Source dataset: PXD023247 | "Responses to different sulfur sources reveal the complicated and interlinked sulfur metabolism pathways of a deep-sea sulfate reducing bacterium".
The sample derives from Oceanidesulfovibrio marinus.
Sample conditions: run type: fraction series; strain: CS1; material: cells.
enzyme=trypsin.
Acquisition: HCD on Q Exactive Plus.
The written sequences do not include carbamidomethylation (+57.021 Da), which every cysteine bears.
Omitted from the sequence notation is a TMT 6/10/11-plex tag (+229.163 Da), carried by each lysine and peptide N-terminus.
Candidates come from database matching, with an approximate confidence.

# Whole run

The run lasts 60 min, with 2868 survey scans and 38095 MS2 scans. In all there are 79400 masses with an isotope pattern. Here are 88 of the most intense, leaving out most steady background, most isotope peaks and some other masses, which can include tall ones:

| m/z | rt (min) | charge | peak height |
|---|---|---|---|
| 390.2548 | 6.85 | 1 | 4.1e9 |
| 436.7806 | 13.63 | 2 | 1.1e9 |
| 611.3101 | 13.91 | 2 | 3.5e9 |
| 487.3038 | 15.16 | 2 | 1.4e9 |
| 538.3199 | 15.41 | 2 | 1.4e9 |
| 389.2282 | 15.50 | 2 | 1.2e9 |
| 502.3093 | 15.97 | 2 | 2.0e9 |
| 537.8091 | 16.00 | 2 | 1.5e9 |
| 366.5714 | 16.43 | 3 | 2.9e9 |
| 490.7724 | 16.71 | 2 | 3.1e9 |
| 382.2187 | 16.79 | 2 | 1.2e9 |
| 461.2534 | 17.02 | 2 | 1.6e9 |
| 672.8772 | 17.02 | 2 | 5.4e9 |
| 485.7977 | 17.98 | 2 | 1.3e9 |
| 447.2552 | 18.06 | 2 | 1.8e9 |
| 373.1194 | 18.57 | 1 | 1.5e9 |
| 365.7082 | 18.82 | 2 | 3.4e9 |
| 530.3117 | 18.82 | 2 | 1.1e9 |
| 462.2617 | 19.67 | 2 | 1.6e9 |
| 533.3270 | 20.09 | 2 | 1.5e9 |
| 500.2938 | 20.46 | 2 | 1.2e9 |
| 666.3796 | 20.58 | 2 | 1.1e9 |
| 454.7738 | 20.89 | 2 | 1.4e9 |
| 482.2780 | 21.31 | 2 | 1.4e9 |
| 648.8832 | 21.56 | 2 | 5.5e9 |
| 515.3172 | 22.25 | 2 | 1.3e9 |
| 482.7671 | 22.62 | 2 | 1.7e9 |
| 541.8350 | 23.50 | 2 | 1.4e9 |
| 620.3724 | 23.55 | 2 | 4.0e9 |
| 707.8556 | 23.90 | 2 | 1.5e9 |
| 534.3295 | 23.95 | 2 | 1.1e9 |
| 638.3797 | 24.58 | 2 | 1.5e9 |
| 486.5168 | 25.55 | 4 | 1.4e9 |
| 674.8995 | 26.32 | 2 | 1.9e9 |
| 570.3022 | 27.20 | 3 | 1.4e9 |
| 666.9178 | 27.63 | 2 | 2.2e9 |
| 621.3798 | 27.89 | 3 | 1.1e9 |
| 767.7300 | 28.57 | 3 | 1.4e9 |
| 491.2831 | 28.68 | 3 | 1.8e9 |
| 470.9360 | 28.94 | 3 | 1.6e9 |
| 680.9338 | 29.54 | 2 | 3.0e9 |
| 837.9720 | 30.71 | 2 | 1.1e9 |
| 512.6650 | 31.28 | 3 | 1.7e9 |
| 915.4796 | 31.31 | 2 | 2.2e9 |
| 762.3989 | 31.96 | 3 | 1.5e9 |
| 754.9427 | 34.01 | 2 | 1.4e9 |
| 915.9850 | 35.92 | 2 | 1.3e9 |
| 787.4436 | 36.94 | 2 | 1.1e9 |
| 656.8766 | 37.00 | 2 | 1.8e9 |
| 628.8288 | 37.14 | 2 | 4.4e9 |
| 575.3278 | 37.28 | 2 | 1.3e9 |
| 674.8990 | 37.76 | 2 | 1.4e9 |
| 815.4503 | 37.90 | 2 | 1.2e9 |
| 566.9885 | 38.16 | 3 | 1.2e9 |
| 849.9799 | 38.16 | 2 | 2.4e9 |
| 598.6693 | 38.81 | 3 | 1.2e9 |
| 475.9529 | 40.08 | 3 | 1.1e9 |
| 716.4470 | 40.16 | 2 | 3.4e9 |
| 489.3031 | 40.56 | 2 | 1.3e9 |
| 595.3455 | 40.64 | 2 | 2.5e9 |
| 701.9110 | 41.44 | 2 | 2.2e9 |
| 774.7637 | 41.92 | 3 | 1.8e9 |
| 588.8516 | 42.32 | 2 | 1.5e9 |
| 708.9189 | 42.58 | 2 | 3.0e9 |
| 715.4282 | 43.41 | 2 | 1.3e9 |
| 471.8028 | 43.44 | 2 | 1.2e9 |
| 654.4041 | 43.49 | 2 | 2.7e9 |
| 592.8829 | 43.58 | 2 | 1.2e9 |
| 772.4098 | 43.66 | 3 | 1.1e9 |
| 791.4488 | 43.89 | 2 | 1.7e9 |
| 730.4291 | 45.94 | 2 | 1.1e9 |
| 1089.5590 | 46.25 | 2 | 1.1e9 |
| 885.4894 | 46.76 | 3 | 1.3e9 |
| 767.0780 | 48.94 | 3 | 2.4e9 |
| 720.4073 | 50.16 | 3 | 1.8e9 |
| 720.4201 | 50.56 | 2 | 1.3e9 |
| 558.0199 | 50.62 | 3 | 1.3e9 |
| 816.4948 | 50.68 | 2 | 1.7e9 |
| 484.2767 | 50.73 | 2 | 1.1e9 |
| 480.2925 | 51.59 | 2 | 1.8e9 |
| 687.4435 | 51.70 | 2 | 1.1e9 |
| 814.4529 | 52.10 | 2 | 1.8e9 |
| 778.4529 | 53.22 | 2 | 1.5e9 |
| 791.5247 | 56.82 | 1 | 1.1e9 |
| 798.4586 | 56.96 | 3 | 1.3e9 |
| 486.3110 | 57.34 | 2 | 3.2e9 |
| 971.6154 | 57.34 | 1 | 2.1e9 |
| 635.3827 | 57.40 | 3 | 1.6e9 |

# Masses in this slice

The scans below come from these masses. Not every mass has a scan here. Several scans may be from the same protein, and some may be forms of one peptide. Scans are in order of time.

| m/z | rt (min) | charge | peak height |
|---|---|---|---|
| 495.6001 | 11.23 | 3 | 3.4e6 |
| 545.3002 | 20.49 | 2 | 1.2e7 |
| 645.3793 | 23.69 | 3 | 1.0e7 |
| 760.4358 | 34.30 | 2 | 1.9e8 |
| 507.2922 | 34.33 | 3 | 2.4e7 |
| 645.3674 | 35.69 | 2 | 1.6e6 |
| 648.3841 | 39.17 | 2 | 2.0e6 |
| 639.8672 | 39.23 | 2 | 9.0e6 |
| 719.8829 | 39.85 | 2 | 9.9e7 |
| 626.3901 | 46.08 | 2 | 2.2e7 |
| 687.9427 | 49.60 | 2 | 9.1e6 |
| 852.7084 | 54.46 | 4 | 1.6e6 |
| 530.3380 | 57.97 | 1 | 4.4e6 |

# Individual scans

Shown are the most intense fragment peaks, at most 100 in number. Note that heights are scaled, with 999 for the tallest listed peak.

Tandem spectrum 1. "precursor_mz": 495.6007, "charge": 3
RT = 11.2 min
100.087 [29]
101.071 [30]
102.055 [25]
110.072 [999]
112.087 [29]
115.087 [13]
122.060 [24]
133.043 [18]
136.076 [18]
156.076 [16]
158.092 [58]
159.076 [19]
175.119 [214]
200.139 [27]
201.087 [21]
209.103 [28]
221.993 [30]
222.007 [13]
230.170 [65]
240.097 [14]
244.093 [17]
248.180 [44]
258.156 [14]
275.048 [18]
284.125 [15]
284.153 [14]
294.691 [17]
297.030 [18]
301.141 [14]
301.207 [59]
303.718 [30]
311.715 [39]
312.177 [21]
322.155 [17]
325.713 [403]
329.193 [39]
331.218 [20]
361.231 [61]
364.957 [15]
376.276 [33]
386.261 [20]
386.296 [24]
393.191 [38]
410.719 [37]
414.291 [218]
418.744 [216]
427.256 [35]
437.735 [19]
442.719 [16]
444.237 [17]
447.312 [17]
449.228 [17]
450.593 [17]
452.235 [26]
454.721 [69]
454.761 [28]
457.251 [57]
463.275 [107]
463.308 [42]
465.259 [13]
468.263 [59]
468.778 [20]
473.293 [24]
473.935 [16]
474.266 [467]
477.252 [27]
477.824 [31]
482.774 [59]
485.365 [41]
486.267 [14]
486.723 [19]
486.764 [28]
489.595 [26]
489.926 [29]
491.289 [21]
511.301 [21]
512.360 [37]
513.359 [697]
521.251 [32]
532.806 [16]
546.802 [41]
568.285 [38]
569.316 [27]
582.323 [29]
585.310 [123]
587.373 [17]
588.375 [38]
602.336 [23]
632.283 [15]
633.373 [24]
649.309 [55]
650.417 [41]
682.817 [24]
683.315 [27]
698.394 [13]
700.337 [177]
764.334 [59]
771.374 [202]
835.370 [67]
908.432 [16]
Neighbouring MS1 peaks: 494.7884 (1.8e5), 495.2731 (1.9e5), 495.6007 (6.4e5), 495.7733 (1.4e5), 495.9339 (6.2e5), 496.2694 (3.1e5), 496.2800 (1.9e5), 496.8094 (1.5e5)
Fragment matches: 175.12 [y1 +R] | 322.16 [y2 +M(ox)] | 393.19 [y3 +A] | 521.25 [y4 +Q] | 649.31 [y5 +Q] | 764.33 [y6 +D] | 835.37 [y7 +A] | 486.72 [y8²⁺ +H] | 301.21 [b1 +A] | 414.29 [b2 +I] | 513.36 [b3 +V] | 650.42 [b4 +H] | 325.71 [b4²⁺] | 361.23 [b5²⁺ +A] | 418.74 [b6²⁺ +D] | 482.77 [b7²⁺ +Q] | 546.80 [b8²⁺ +Q] | 582.32 [b9²⁺ +A] | 158.09 [y1-NH3] | 258.16 [y2-CH4SO] | 329.19 [y3-CH4SO] | 457.25 [y4-CH4SO] | 585.31 [y5-CH4SO] | 632.28 [y5-NH3] | 700.34 [y6-CH4SO] | 771.37 [y7-CH4SO] | 908.43 [y8-CH4SO] | 454.72 [y8-CH4SO²⁺] | 386.30 [a2] | 485.37 [a3] | 474.27 [parent-CH4SO³⁺] | 489.60 [parent-H2O³⁺] | 489.93 [parent-NH3³⁺] | 209.10 [int(HA)] | 244.09 [int(DQ)] | 101.07 [immonium Q] | 110.07 [immonium H] | 112.09 [immonium R-NH3] | 230.17 [tag ion]
Rank 1: AIVHADQQAM(ox)R - 99%
Protein: Glycosyltransferase family 2 protein (E8L03_01165, A0ABX6NBR4)

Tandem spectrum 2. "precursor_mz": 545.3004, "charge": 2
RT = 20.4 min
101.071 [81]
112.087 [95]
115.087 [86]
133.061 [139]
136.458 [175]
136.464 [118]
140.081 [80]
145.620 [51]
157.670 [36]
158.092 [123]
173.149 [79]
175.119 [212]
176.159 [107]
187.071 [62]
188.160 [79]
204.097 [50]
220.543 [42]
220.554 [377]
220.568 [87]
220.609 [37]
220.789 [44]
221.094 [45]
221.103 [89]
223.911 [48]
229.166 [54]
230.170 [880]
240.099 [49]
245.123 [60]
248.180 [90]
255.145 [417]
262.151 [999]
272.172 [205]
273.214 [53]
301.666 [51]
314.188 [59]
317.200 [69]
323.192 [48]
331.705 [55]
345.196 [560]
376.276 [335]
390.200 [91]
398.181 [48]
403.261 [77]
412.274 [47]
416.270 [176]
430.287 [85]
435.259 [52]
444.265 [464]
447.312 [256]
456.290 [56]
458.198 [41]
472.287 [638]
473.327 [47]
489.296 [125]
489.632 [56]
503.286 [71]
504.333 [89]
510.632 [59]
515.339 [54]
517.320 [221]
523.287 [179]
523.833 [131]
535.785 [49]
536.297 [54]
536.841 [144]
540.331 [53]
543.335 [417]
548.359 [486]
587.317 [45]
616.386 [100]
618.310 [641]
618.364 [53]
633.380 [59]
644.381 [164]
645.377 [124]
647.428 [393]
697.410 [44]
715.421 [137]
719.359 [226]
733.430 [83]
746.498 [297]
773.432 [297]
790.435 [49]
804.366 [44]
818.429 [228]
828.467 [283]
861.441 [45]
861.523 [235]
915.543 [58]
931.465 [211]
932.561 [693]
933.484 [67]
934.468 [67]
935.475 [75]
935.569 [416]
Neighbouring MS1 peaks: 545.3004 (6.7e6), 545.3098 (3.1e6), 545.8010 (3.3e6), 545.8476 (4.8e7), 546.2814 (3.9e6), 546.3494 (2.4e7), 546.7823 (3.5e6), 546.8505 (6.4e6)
Fragment matches: 175.12 [y1 +R] | 272.17 [y2 +P] | 472.29 [y4 +TV] | 587.32 [y5 +D] | 390.20 [b1 +C] | 503.29 [b2 +L] | 618.31 [b3 +D] | 719.36 [b4 +T] | 818.43 [b5 +V] | 158.09 [y1-NH3] | 255.15 [y2-NH3] | 790.44 [a5] | 536.30 [parent-H2O²⁺] | 112.09 [immonium R-NH3] | 230.17 [tag ion]
Rank 1: CLDTVPR - 99%
Protein: Cysteine hydrolase (E8L03_02375, A0ABX6NKW0)

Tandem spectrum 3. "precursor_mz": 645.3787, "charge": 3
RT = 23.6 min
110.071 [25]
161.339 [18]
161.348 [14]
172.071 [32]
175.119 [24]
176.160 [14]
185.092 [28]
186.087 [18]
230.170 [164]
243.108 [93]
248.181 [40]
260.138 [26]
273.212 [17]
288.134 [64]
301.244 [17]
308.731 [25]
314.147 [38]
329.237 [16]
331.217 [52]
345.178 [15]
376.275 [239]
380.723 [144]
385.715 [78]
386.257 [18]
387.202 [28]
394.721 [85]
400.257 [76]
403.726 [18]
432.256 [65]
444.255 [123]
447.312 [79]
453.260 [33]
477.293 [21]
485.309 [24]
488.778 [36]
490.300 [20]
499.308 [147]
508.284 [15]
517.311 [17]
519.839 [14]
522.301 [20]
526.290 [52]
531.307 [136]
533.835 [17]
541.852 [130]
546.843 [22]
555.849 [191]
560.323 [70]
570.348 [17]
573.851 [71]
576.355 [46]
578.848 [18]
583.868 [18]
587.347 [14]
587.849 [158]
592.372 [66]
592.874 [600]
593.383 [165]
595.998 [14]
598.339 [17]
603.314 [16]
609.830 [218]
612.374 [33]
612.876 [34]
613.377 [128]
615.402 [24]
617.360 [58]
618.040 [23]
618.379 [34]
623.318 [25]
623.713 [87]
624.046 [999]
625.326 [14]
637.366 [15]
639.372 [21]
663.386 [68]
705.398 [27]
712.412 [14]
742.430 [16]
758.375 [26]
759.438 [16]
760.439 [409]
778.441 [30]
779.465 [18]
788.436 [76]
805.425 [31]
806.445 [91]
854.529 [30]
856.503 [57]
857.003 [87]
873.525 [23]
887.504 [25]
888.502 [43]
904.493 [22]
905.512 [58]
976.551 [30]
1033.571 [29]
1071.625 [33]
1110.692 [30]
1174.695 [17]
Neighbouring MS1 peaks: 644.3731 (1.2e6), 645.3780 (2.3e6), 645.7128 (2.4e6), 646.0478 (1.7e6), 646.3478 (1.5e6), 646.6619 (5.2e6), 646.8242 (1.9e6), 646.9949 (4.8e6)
Fragment matches: 376.28 [y1 +K] | 447.31 [y2 +A] | 576.36 [y3 +E] | 663.39 [y4 +S] | 760.44 [y5 +P] | 380.72 [y5²⁺] | 873.53 [y6 +I] | 1071.63 [y8 +PT] | 779.47 [y10²⁺ +KE] | 432.26 [b3²⁺ +M(ox)KE] | 531.31 [b5²⁺ +PT] | 1174.70 [b6 +I] | 587.85 [b6²⁺] | 742.43 [y5-H2O] | 856.50 [y6-NH3] | 522.30 [b5-H2O²⁺] | 1110.69 [b6-CH4SO] | 578.85 [b6-H2O²⁺] | 624.05 [parent-CH4SO³⁺] | 639.37 [parent-H2O³⁺] | 230.17 [tag ion]
Rank 1: M(ox)KEPTIPSEAK - 99%
Protein: DUF190 domain-containing protein (DQK91_07210, A0A6P1ZK95)

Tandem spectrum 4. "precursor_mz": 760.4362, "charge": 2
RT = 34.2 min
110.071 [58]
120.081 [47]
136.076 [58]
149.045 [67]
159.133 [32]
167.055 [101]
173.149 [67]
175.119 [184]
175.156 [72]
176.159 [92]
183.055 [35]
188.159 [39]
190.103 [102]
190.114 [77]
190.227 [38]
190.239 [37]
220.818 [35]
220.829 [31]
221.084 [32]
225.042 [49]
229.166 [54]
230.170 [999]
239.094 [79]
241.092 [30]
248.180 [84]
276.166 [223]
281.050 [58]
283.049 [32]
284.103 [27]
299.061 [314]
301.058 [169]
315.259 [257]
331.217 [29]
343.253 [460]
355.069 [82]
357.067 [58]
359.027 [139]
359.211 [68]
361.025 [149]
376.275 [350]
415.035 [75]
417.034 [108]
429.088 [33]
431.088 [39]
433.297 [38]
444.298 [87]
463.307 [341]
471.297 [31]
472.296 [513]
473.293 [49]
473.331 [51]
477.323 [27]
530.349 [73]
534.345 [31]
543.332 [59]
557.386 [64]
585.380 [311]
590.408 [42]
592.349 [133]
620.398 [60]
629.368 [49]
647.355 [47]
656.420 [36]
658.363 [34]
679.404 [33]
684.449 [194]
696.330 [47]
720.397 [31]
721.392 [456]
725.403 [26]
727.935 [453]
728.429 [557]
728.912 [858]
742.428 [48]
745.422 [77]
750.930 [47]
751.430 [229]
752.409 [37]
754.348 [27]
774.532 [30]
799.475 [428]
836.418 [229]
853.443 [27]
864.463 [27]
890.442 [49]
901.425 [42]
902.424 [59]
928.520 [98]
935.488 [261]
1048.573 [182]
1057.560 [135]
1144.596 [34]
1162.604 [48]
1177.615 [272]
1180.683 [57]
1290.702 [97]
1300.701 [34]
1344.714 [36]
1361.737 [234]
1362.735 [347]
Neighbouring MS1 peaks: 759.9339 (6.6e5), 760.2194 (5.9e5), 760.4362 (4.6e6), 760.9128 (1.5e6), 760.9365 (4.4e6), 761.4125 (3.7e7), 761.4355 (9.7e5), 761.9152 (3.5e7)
Fragment matches: 376.28 [y1 +K] | 463.31 [y2 +S] | 592.35 [y3 +E] | 721.39 [y4 +E] | 836.42 [y5 +D] | 935.49 [y6 +V] | 1048.57 [y7 +I] | 1177.62 [y8 +E] | 343.25 [b1 +I] | 472.30 [b2 +E] | 585.38 [b3 +I] | 684.45 [b4 +V] | 799.48 [b5 +D] | 928.52 [b6 +E] | 1057.56 [b7 +E] | 1144.60 [b8 +S] | 315.26 [a1] | 444.30 [a2] | 557.39 [a3] | 751.43 [parent-H2O²⁺] | 230.17 [tag ion]
Rank 1: IEIVDEESK - 99%
Protein: DUF190 domain-containing protein (DQK91_07210, A0A6P1ZK95)

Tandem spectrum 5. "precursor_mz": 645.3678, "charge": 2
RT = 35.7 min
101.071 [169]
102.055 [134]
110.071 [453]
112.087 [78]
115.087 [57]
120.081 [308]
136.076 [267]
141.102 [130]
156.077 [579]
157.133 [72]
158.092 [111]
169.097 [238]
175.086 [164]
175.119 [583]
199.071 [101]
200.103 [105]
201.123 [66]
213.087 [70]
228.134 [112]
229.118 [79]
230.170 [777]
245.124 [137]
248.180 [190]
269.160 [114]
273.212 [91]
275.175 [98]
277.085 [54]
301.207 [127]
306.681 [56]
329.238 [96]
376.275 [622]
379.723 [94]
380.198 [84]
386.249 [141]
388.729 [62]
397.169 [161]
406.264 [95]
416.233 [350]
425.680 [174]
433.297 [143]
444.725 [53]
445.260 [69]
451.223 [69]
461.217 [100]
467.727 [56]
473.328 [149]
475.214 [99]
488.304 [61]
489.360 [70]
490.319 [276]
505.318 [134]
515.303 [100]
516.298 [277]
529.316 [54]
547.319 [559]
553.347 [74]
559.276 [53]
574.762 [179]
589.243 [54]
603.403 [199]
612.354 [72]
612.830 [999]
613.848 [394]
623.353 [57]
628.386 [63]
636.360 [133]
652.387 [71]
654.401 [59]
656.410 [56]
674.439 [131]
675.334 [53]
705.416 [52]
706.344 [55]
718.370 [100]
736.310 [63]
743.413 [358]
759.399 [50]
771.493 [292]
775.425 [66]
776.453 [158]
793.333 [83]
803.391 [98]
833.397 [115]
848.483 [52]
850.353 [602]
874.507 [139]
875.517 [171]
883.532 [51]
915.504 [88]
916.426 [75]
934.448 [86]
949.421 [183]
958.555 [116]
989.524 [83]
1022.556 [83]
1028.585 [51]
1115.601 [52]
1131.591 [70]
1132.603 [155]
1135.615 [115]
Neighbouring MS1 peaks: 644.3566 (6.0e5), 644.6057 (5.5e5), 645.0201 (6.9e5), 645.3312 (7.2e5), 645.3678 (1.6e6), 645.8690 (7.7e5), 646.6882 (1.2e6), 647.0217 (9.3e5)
Fragment matches: 175.12 [y1 +R] | 547.32 [y5] | 775.43 [y7 +LD] | 874.51 [y8 +V] | 989.52 [y9 +D] | 301.21 [b1 +A] | 416.23 [b2 +D] | 515.30 [b3 +V] | 628.39 [b4 +L] | 743.41 [b5 +D] | 915.50 [b7 +TA] | 1028.59 [b8 +L] | 1115.60 [b9 +S] | 158.09 [y1-NH3] | 245.12 [y2-NH3] | 529.32 [y5-H2O] | 273.21 [a1] | 636.36 [parent-H2O²⁺] | 112.09 [immonium R-NH3] | 230.17 [tag ion]
Rank 1: ADVLDTALSR - 99%
Protein: Glycosyltransferase family 2 protein (E8L03_01165, A0ABX6NBR4)

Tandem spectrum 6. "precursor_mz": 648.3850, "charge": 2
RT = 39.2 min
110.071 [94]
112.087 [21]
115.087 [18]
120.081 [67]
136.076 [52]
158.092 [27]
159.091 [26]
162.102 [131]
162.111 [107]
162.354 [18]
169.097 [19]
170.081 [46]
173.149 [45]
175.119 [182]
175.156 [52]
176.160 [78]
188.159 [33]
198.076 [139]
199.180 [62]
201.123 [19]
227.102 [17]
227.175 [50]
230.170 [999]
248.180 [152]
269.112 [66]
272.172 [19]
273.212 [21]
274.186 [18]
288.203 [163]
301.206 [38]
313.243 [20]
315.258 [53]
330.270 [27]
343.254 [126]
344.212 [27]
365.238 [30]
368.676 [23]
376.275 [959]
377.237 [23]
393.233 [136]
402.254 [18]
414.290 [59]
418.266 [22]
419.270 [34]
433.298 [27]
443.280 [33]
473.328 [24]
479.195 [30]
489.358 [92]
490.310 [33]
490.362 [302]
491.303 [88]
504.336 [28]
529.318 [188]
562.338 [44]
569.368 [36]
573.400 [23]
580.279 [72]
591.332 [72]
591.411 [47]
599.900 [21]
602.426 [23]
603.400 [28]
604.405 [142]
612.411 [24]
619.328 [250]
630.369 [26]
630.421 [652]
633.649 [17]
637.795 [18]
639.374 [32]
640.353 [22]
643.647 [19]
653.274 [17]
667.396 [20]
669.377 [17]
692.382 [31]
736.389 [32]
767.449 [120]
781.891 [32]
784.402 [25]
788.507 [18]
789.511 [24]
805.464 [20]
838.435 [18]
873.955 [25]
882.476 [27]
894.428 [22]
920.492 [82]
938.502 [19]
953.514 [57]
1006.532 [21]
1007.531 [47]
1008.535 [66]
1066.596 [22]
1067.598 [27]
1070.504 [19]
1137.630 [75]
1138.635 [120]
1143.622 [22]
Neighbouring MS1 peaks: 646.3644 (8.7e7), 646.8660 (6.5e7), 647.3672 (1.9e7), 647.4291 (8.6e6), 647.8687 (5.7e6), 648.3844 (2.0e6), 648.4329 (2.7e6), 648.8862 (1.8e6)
Fragment matches: 376.28 [y1 +K] | 491.30 [y2 +D] | 767.45 [y4 +YL] | 882.48 [y5 +D] | 953.51 [y6 +A] | 343.25 [b1 +L] | 414.29 [b2 +A] | 529.32 [b3 +D] | 692.38 [b4 +Y] | 805.46 [b5 +L] | 920.49 [b6 +D] | 315.26 [a1] | 639.37 [parent-H2O²⁺] | 136.08 [immonium Y] | 230.17 [tag ion]
Rank 1: LADYLDK - 99%
Protein: PTS sugar transporter subunit IIA (DQK91_20895, A0A6P1ZDZ3)

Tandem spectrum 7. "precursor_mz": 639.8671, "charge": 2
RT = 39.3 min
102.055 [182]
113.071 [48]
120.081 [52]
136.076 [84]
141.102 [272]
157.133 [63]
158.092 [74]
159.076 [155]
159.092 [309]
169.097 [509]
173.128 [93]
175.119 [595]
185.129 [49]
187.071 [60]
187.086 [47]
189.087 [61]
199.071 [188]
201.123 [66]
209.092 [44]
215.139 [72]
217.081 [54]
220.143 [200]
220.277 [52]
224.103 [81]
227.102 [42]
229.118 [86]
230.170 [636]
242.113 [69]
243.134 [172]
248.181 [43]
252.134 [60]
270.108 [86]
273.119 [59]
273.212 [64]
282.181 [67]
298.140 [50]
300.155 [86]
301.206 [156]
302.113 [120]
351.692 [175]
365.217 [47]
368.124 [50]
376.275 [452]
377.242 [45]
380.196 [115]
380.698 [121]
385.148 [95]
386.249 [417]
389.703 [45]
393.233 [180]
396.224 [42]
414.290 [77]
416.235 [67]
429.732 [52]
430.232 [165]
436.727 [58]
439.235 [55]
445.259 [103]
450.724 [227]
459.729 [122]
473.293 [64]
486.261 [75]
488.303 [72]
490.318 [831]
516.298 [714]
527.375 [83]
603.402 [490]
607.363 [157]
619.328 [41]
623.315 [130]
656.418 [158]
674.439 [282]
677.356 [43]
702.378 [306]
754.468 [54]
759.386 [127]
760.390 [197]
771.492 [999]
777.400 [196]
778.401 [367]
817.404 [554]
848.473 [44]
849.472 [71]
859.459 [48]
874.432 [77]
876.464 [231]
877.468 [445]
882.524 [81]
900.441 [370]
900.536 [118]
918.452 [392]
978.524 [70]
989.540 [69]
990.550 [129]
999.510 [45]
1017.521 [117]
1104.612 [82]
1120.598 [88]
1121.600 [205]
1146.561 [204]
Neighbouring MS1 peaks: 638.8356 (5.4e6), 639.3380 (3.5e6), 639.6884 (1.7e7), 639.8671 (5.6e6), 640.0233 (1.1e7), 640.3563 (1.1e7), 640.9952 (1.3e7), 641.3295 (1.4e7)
Fragment matches: 175.12 [y1 +R] | 623.32 [y5] | 978.52 [y8 +LLE] | 301.21 [b1 +A] | 414.29 [b2 +L] | 527.38 [b3 +L] | 656.42 [b4 +E] | 1104.61 [b8] | 158.09 [y1-NH3] | 273.12 [y2-NH3] | 273.21 [a1] | 102.06 [immonium E] | 136.08 [immonium Y] | 230.17 [tag ion]
Rank 1: ALLEYGLDR - 90%
Protein: Group 1 glycosyl transferase (DQK91_09115, A0A6P1ZGF8)
Probable second peptide in the scan: ASGAWDTVEPALNK [z=3] - 376.28 [y1] | 445.26 [b3] | 490.32 [y2] | 516.30 [b4] | 603.40 [y3] | 674.44 [y4] | 702.38 [b5] | 771.49 [y5] | 817.40 [b6] | 900.54 [y6] | 918.45 [b7] | 1017.52 [b8] | 1146.56 [b9]

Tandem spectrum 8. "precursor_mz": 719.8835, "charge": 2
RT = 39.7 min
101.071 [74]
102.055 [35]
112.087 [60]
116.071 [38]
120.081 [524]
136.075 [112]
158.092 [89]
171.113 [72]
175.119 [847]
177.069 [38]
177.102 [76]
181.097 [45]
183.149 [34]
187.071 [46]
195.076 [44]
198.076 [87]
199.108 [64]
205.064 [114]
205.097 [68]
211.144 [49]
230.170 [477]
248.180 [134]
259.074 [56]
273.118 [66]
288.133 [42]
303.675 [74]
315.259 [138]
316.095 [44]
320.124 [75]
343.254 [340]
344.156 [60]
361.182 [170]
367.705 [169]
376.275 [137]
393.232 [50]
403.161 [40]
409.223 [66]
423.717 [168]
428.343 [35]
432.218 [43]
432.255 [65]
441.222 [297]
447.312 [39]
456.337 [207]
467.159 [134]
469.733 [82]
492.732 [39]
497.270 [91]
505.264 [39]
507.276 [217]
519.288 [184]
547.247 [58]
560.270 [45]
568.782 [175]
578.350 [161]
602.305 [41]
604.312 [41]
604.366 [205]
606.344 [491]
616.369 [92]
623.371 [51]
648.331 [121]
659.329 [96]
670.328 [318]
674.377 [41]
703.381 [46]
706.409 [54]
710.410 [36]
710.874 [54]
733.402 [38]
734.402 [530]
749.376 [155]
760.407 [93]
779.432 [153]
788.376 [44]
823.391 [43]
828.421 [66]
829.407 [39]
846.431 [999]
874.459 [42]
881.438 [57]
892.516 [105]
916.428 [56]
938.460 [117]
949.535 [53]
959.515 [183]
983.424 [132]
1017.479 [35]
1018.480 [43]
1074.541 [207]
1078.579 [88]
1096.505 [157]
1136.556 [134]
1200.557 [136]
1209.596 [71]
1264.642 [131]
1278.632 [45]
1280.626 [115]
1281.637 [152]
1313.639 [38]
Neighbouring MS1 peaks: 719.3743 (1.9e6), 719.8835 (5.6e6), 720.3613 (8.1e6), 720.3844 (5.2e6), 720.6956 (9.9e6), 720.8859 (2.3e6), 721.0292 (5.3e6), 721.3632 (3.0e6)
Fragment matches: 175.12 [y1 +R] | 361.18 [y3 +AD] | 547.25 [y5 +GE] | 823.39 [y7 +YI] | 983.42 [y8 +C] | 1096.51 [y9 +I] | 343.25 [b1 +L] | 456.34 [b2 +I] | 616.37 [b3 +C] | 779.43 [b4 +Y] | 892.52 [b5 +I] | 949.54 [b6 +G] | 1078.58 [b7 +E] | 1264.64 [b9 +AD] | 158.09 [y1-NH3] | 273.12 [y2-NH3] | 344.16 [y3-NH3] | 315.26 [a1] | 428.34 [a2] | 710.87 [parent-H2O²⁺] | 102.06 [immonium E] | 112.09 [immonium R-NH3] | 136.08 [immonium Y] | 230.17 [tag ion]
Rank 1: LICYIGEADR - 99%
Protein: DUF190 domain-containing protein (DQK91_07210, A0A6P1ZK95)
Probable second peptide in the scan: YGGVQM(ox)GFDLPTESGSLR [z=3] - 432.26 [y4] | 507.28 [b3] | 519.29 [y5] | 606.34 [b4] | 648.33 [y6] | 734.40 [b5] | 749.38 [y7] | 846.43 [y8] | 881.44 [b6] | 938.46 [b7] | 959.52 [y9] | 1074.54 [y10] | 1200.56 [b9] | 1278.63 [y12] | 1313.64 [b10]

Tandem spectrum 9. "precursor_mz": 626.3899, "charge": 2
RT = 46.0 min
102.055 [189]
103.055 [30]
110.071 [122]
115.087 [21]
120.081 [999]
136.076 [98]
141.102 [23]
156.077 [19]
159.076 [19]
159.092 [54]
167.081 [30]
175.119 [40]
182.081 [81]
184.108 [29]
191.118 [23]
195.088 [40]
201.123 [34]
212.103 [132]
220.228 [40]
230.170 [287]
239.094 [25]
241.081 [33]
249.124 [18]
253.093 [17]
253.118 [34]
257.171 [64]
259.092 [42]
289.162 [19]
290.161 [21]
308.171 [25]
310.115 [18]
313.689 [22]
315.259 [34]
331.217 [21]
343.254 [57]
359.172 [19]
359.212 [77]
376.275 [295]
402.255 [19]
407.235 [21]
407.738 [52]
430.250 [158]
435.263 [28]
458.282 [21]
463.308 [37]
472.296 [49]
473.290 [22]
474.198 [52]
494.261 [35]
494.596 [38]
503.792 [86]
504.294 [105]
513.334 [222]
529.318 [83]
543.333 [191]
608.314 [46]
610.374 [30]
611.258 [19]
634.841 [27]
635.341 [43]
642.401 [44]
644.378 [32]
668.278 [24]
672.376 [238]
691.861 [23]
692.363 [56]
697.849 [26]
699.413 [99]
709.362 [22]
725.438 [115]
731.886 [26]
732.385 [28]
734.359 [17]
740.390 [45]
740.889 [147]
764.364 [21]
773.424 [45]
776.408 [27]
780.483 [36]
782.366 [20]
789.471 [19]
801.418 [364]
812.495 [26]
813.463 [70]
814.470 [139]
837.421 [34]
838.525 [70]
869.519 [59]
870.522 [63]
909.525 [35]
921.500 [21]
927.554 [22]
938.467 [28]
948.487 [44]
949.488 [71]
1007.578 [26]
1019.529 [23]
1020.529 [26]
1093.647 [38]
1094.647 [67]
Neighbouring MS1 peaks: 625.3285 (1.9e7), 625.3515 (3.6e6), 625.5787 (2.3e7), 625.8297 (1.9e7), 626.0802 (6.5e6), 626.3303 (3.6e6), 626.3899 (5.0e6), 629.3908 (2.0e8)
Fragment matches: 376.28 [y1 +K] | 463.31 [y2 +S] | 610.37 [y3 +F] | 780.48 [y5 +GL] | 909.53 [y6 +E] | 343.25 [b1 +L] | 472.30 [b2 +E] | 529.32 [b3 +G] | 642.40 [b4 +L] | 789.47 [b5 +F] | 315.26 [a1] | 102.06 [immonium E] | 120.08 [immonium F] | 230.17 [tag ion]
Rank 1: LEGLFSK - 99%
Protein: Glycosyltransferase family 2 protein (E8L03_01165, A0ABX6NBR4)
Probable second peptide in the scan: EALEEFAPNFDHGLWHK [z=4] - 430.25 [b2] | 513.33 [y2] | 543.33 [b3] | 672.38 [b4] | 699.41 [y3] | 801.42 [b5] | 812.50 [y4] | 869.52 [y5] | 948.49 [b6] | 1019.53 [b7]

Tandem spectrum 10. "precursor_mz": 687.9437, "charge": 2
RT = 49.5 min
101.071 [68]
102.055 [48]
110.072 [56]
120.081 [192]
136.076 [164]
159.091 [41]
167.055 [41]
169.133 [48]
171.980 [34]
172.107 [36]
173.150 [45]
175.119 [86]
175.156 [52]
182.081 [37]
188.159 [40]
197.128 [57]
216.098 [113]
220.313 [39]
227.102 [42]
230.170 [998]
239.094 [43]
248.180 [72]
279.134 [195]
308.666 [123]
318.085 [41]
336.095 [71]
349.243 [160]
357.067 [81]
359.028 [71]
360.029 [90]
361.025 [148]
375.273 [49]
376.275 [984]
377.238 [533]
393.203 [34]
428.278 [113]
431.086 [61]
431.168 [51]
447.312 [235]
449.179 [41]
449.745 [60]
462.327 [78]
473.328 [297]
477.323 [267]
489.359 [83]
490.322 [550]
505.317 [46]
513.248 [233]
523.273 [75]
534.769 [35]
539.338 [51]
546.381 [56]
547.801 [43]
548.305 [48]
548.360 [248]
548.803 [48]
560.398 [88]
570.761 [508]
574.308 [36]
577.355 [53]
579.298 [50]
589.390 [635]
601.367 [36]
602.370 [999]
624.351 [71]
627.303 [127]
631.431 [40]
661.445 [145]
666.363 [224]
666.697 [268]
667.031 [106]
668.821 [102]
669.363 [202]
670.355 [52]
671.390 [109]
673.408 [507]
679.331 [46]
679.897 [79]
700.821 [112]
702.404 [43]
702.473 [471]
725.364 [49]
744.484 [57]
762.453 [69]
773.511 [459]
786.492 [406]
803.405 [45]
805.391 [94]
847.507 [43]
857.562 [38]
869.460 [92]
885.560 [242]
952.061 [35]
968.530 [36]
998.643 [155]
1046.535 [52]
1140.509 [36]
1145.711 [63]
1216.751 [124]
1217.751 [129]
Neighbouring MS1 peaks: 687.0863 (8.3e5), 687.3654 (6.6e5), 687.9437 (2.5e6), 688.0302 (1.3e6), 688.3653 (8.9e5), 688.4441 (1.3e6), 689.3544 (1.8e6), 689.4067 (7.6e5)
Fragment matches: 376.28 [y1 +K] | 505.32 [y2 +E] | 602.37 [y3 +P] | 673.41 [y4 +A] | 786.49 [y5 +L] | 885.56 [y6 +V] | 998.64 [y7 +L] | 377.24 [b1 +F] | 490.32 [b2 +L] | 589.39 [b3 +V] | 702.47 [b4 +L] | 773.51 [b5 +A] | 349.24 [a1] | 462.33 [a2] | 227.10 [int(PE)] | 102.06 [immonium E] | 120.08 [immonium F] | 230.17 [tag ion]
Rank 1: FLVLAPEK - 99%
Protein: PTS sugar transporter subunit IIA (DQK91_20895, A0A6P1ZDZ3)

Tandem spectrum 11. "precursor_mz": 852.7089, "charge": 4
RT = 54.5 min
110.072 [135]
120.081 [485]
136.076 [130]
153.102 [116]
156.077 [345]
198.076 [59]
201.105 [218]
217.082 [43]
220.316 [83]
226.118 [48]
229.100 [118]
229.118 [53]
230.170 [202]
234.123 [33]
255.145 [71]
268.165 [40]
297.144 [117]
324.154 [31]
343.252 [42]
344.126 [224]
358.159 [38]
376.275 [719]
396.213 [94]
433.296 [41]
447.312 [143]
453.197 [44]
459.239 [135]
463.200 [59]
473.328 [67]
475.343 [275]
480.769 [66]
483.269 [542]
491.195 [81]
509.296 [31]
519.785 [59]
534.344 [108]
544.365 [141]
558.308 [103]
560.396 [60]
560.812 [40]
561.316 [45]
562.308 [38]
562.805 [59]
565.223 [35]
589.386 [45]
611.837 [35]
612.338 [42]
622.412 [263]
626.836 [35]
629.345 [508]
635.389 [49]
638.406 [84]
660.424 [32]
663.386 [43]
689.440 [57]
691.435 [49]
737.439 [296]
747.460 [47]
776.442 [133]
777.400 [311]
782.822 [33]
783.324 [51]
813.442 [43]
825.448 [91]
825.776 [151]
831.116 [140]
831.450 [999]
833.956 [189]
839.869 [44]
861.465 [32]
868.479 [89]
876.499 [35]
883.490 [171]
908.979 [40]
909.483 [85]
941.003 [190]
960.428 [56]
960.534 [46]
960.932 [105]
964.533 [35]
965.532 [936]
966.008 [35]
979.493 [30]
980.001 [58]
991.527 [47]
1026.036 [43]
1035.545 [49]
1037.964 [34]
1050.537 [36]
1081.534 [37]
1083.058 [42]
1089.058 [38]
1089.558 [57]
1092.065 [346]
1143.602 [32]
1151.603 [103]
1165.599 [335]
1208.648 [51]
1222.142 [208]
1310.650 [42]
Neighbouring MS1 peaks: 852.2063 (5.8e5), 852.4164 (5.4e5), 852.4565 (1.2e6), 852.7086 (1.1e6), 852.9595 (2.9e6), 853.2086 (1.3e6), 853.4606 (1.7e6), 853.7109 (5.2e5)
Fragment matches: 376.28 [y1 +K] | 475.34 [y2 +V] | 622.41 [y3 +F] | 737.44 [y4 +D] | 868.48 [y5 +M] | 965.53 [y6 +P] | 483.27 [y6²⁺] | 459.24 [b2 +ND] | 558.31 [b3 +V] | 629.35 [b4 +A] | 1081.53 [b8] | 776.44 [b10²⁺ +LK] | 833.96 [b11²⁺ +D] | 883.49 [b12²⁺ +V] | 941.00 [b13²⁺ +D] | 991.53 [b14²⁺ +T] | 1092.07 [b16²⁺ +SN] | 1165.60 [b17²⁺ +F] | 1222.14 [b18²⁺ +I] | 1208.65 [y8-NH3] | 825.45 [b11-NH3²⁺] | 1026.04 [b15-H2O²⁺] | 1083.06 [b16-H2O²⁺] | 201.11 [int(PM-CO)] | 217.08 [int(DT)] | 229.10 [int(PM)] | 268.17 [int(VAP)] | 324.15 [int(PPE)] | 344.13 [int(PMD)] | 453.20 [int(PPEE)] | 491.20 [int(PMDF)] | 120.08 [immonium F] | 230.17 [tag ion]
Rank 1: NDVAPPEELKDVDTSNFIPMDFVK - 99%
Protein: ABC transporter substrate-binding protein (DQK91_01310, A0A6P1ZM45)

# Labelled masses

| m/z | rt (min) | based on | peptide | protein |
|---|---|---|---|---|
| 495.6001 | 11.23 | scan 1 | AIVHADQQAM(ox)R | Glycosyltransferase family 2 protein (A0ABX6NBR4) |
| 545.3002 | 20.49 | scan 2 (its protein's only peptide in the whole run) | CLDTVPR | Cysteine hydrolase (A0ABX6NKW0) (rests on one peptide) |
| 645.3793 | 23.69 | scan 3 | M(ox)KEPTIPSEAK | DUF190 domain-containing protein (A0A6P1ZK95) |
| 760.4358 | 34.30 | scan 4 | IEIVDEESK | DUF190 domain-containing protein (A0A6P1ZK95) |
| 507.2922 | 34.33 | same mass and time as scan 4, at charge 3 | IEIVDEESK | DUF190 domain-containing protein (A0A6P1ZK95) |
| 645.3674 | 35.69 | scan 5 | ADVLDTALSR | Glycosyltransferase family 2 protein (A0ABX6NBR4) |
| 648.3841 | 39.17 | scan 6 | LADYLDK | PTS sugar transporter subunit IIA (A0A6P1ZDZ3) |
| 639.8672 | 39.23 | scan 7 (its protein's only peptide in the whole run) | ALLEYGLDR | Group 1 glycosyl transferase (A0A6P1ZGF8) (rests on one peptide) |
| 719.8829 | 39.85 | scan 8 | LICYIGEADR | DUF190 domain-containing protein (A0A6P1ZK95) |
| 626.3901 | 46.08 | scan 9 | LEGLFSK | Glycosyltransferase family 2 protein (A0ABX6NBR4) |
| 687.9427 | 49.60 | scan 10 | FLVLAPEK | PTS sugar transporter subunit IIA (A0A6P1ZDZ3) |
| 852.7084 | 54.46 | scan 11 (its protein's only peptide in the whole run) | NDVAPPEELKDVDTSNFIPMDFVK | ABC transporter substrate-binding protein (A0A6P1ZM45) (rests on one peptide) |
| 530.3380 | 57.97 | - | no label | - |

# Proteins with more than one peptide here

- Scans 1, 5 and 9: 3 peptides of Glycosyltransferase family 2 protein (E8L03_01165, A0ABX6NBR4). These scans cover residues 269-278, 516-522 and 527-537 of its 555 residues.
- Scans 3, 4 and 8: 3 peptides of DUF190 domain-containing protein (DQK91_07210, A0A6P1ZK95). These scans cover residues 1-11, 13-22 and 75-83 of its 117 residues.
- Scans 6 and 10: 2 peptides of PTS sugar transporter subunit IIA (DQK91_20895, A0A6P1ZDZ3). These scans cover residues 3-9 and 101-108 of its 149 residues.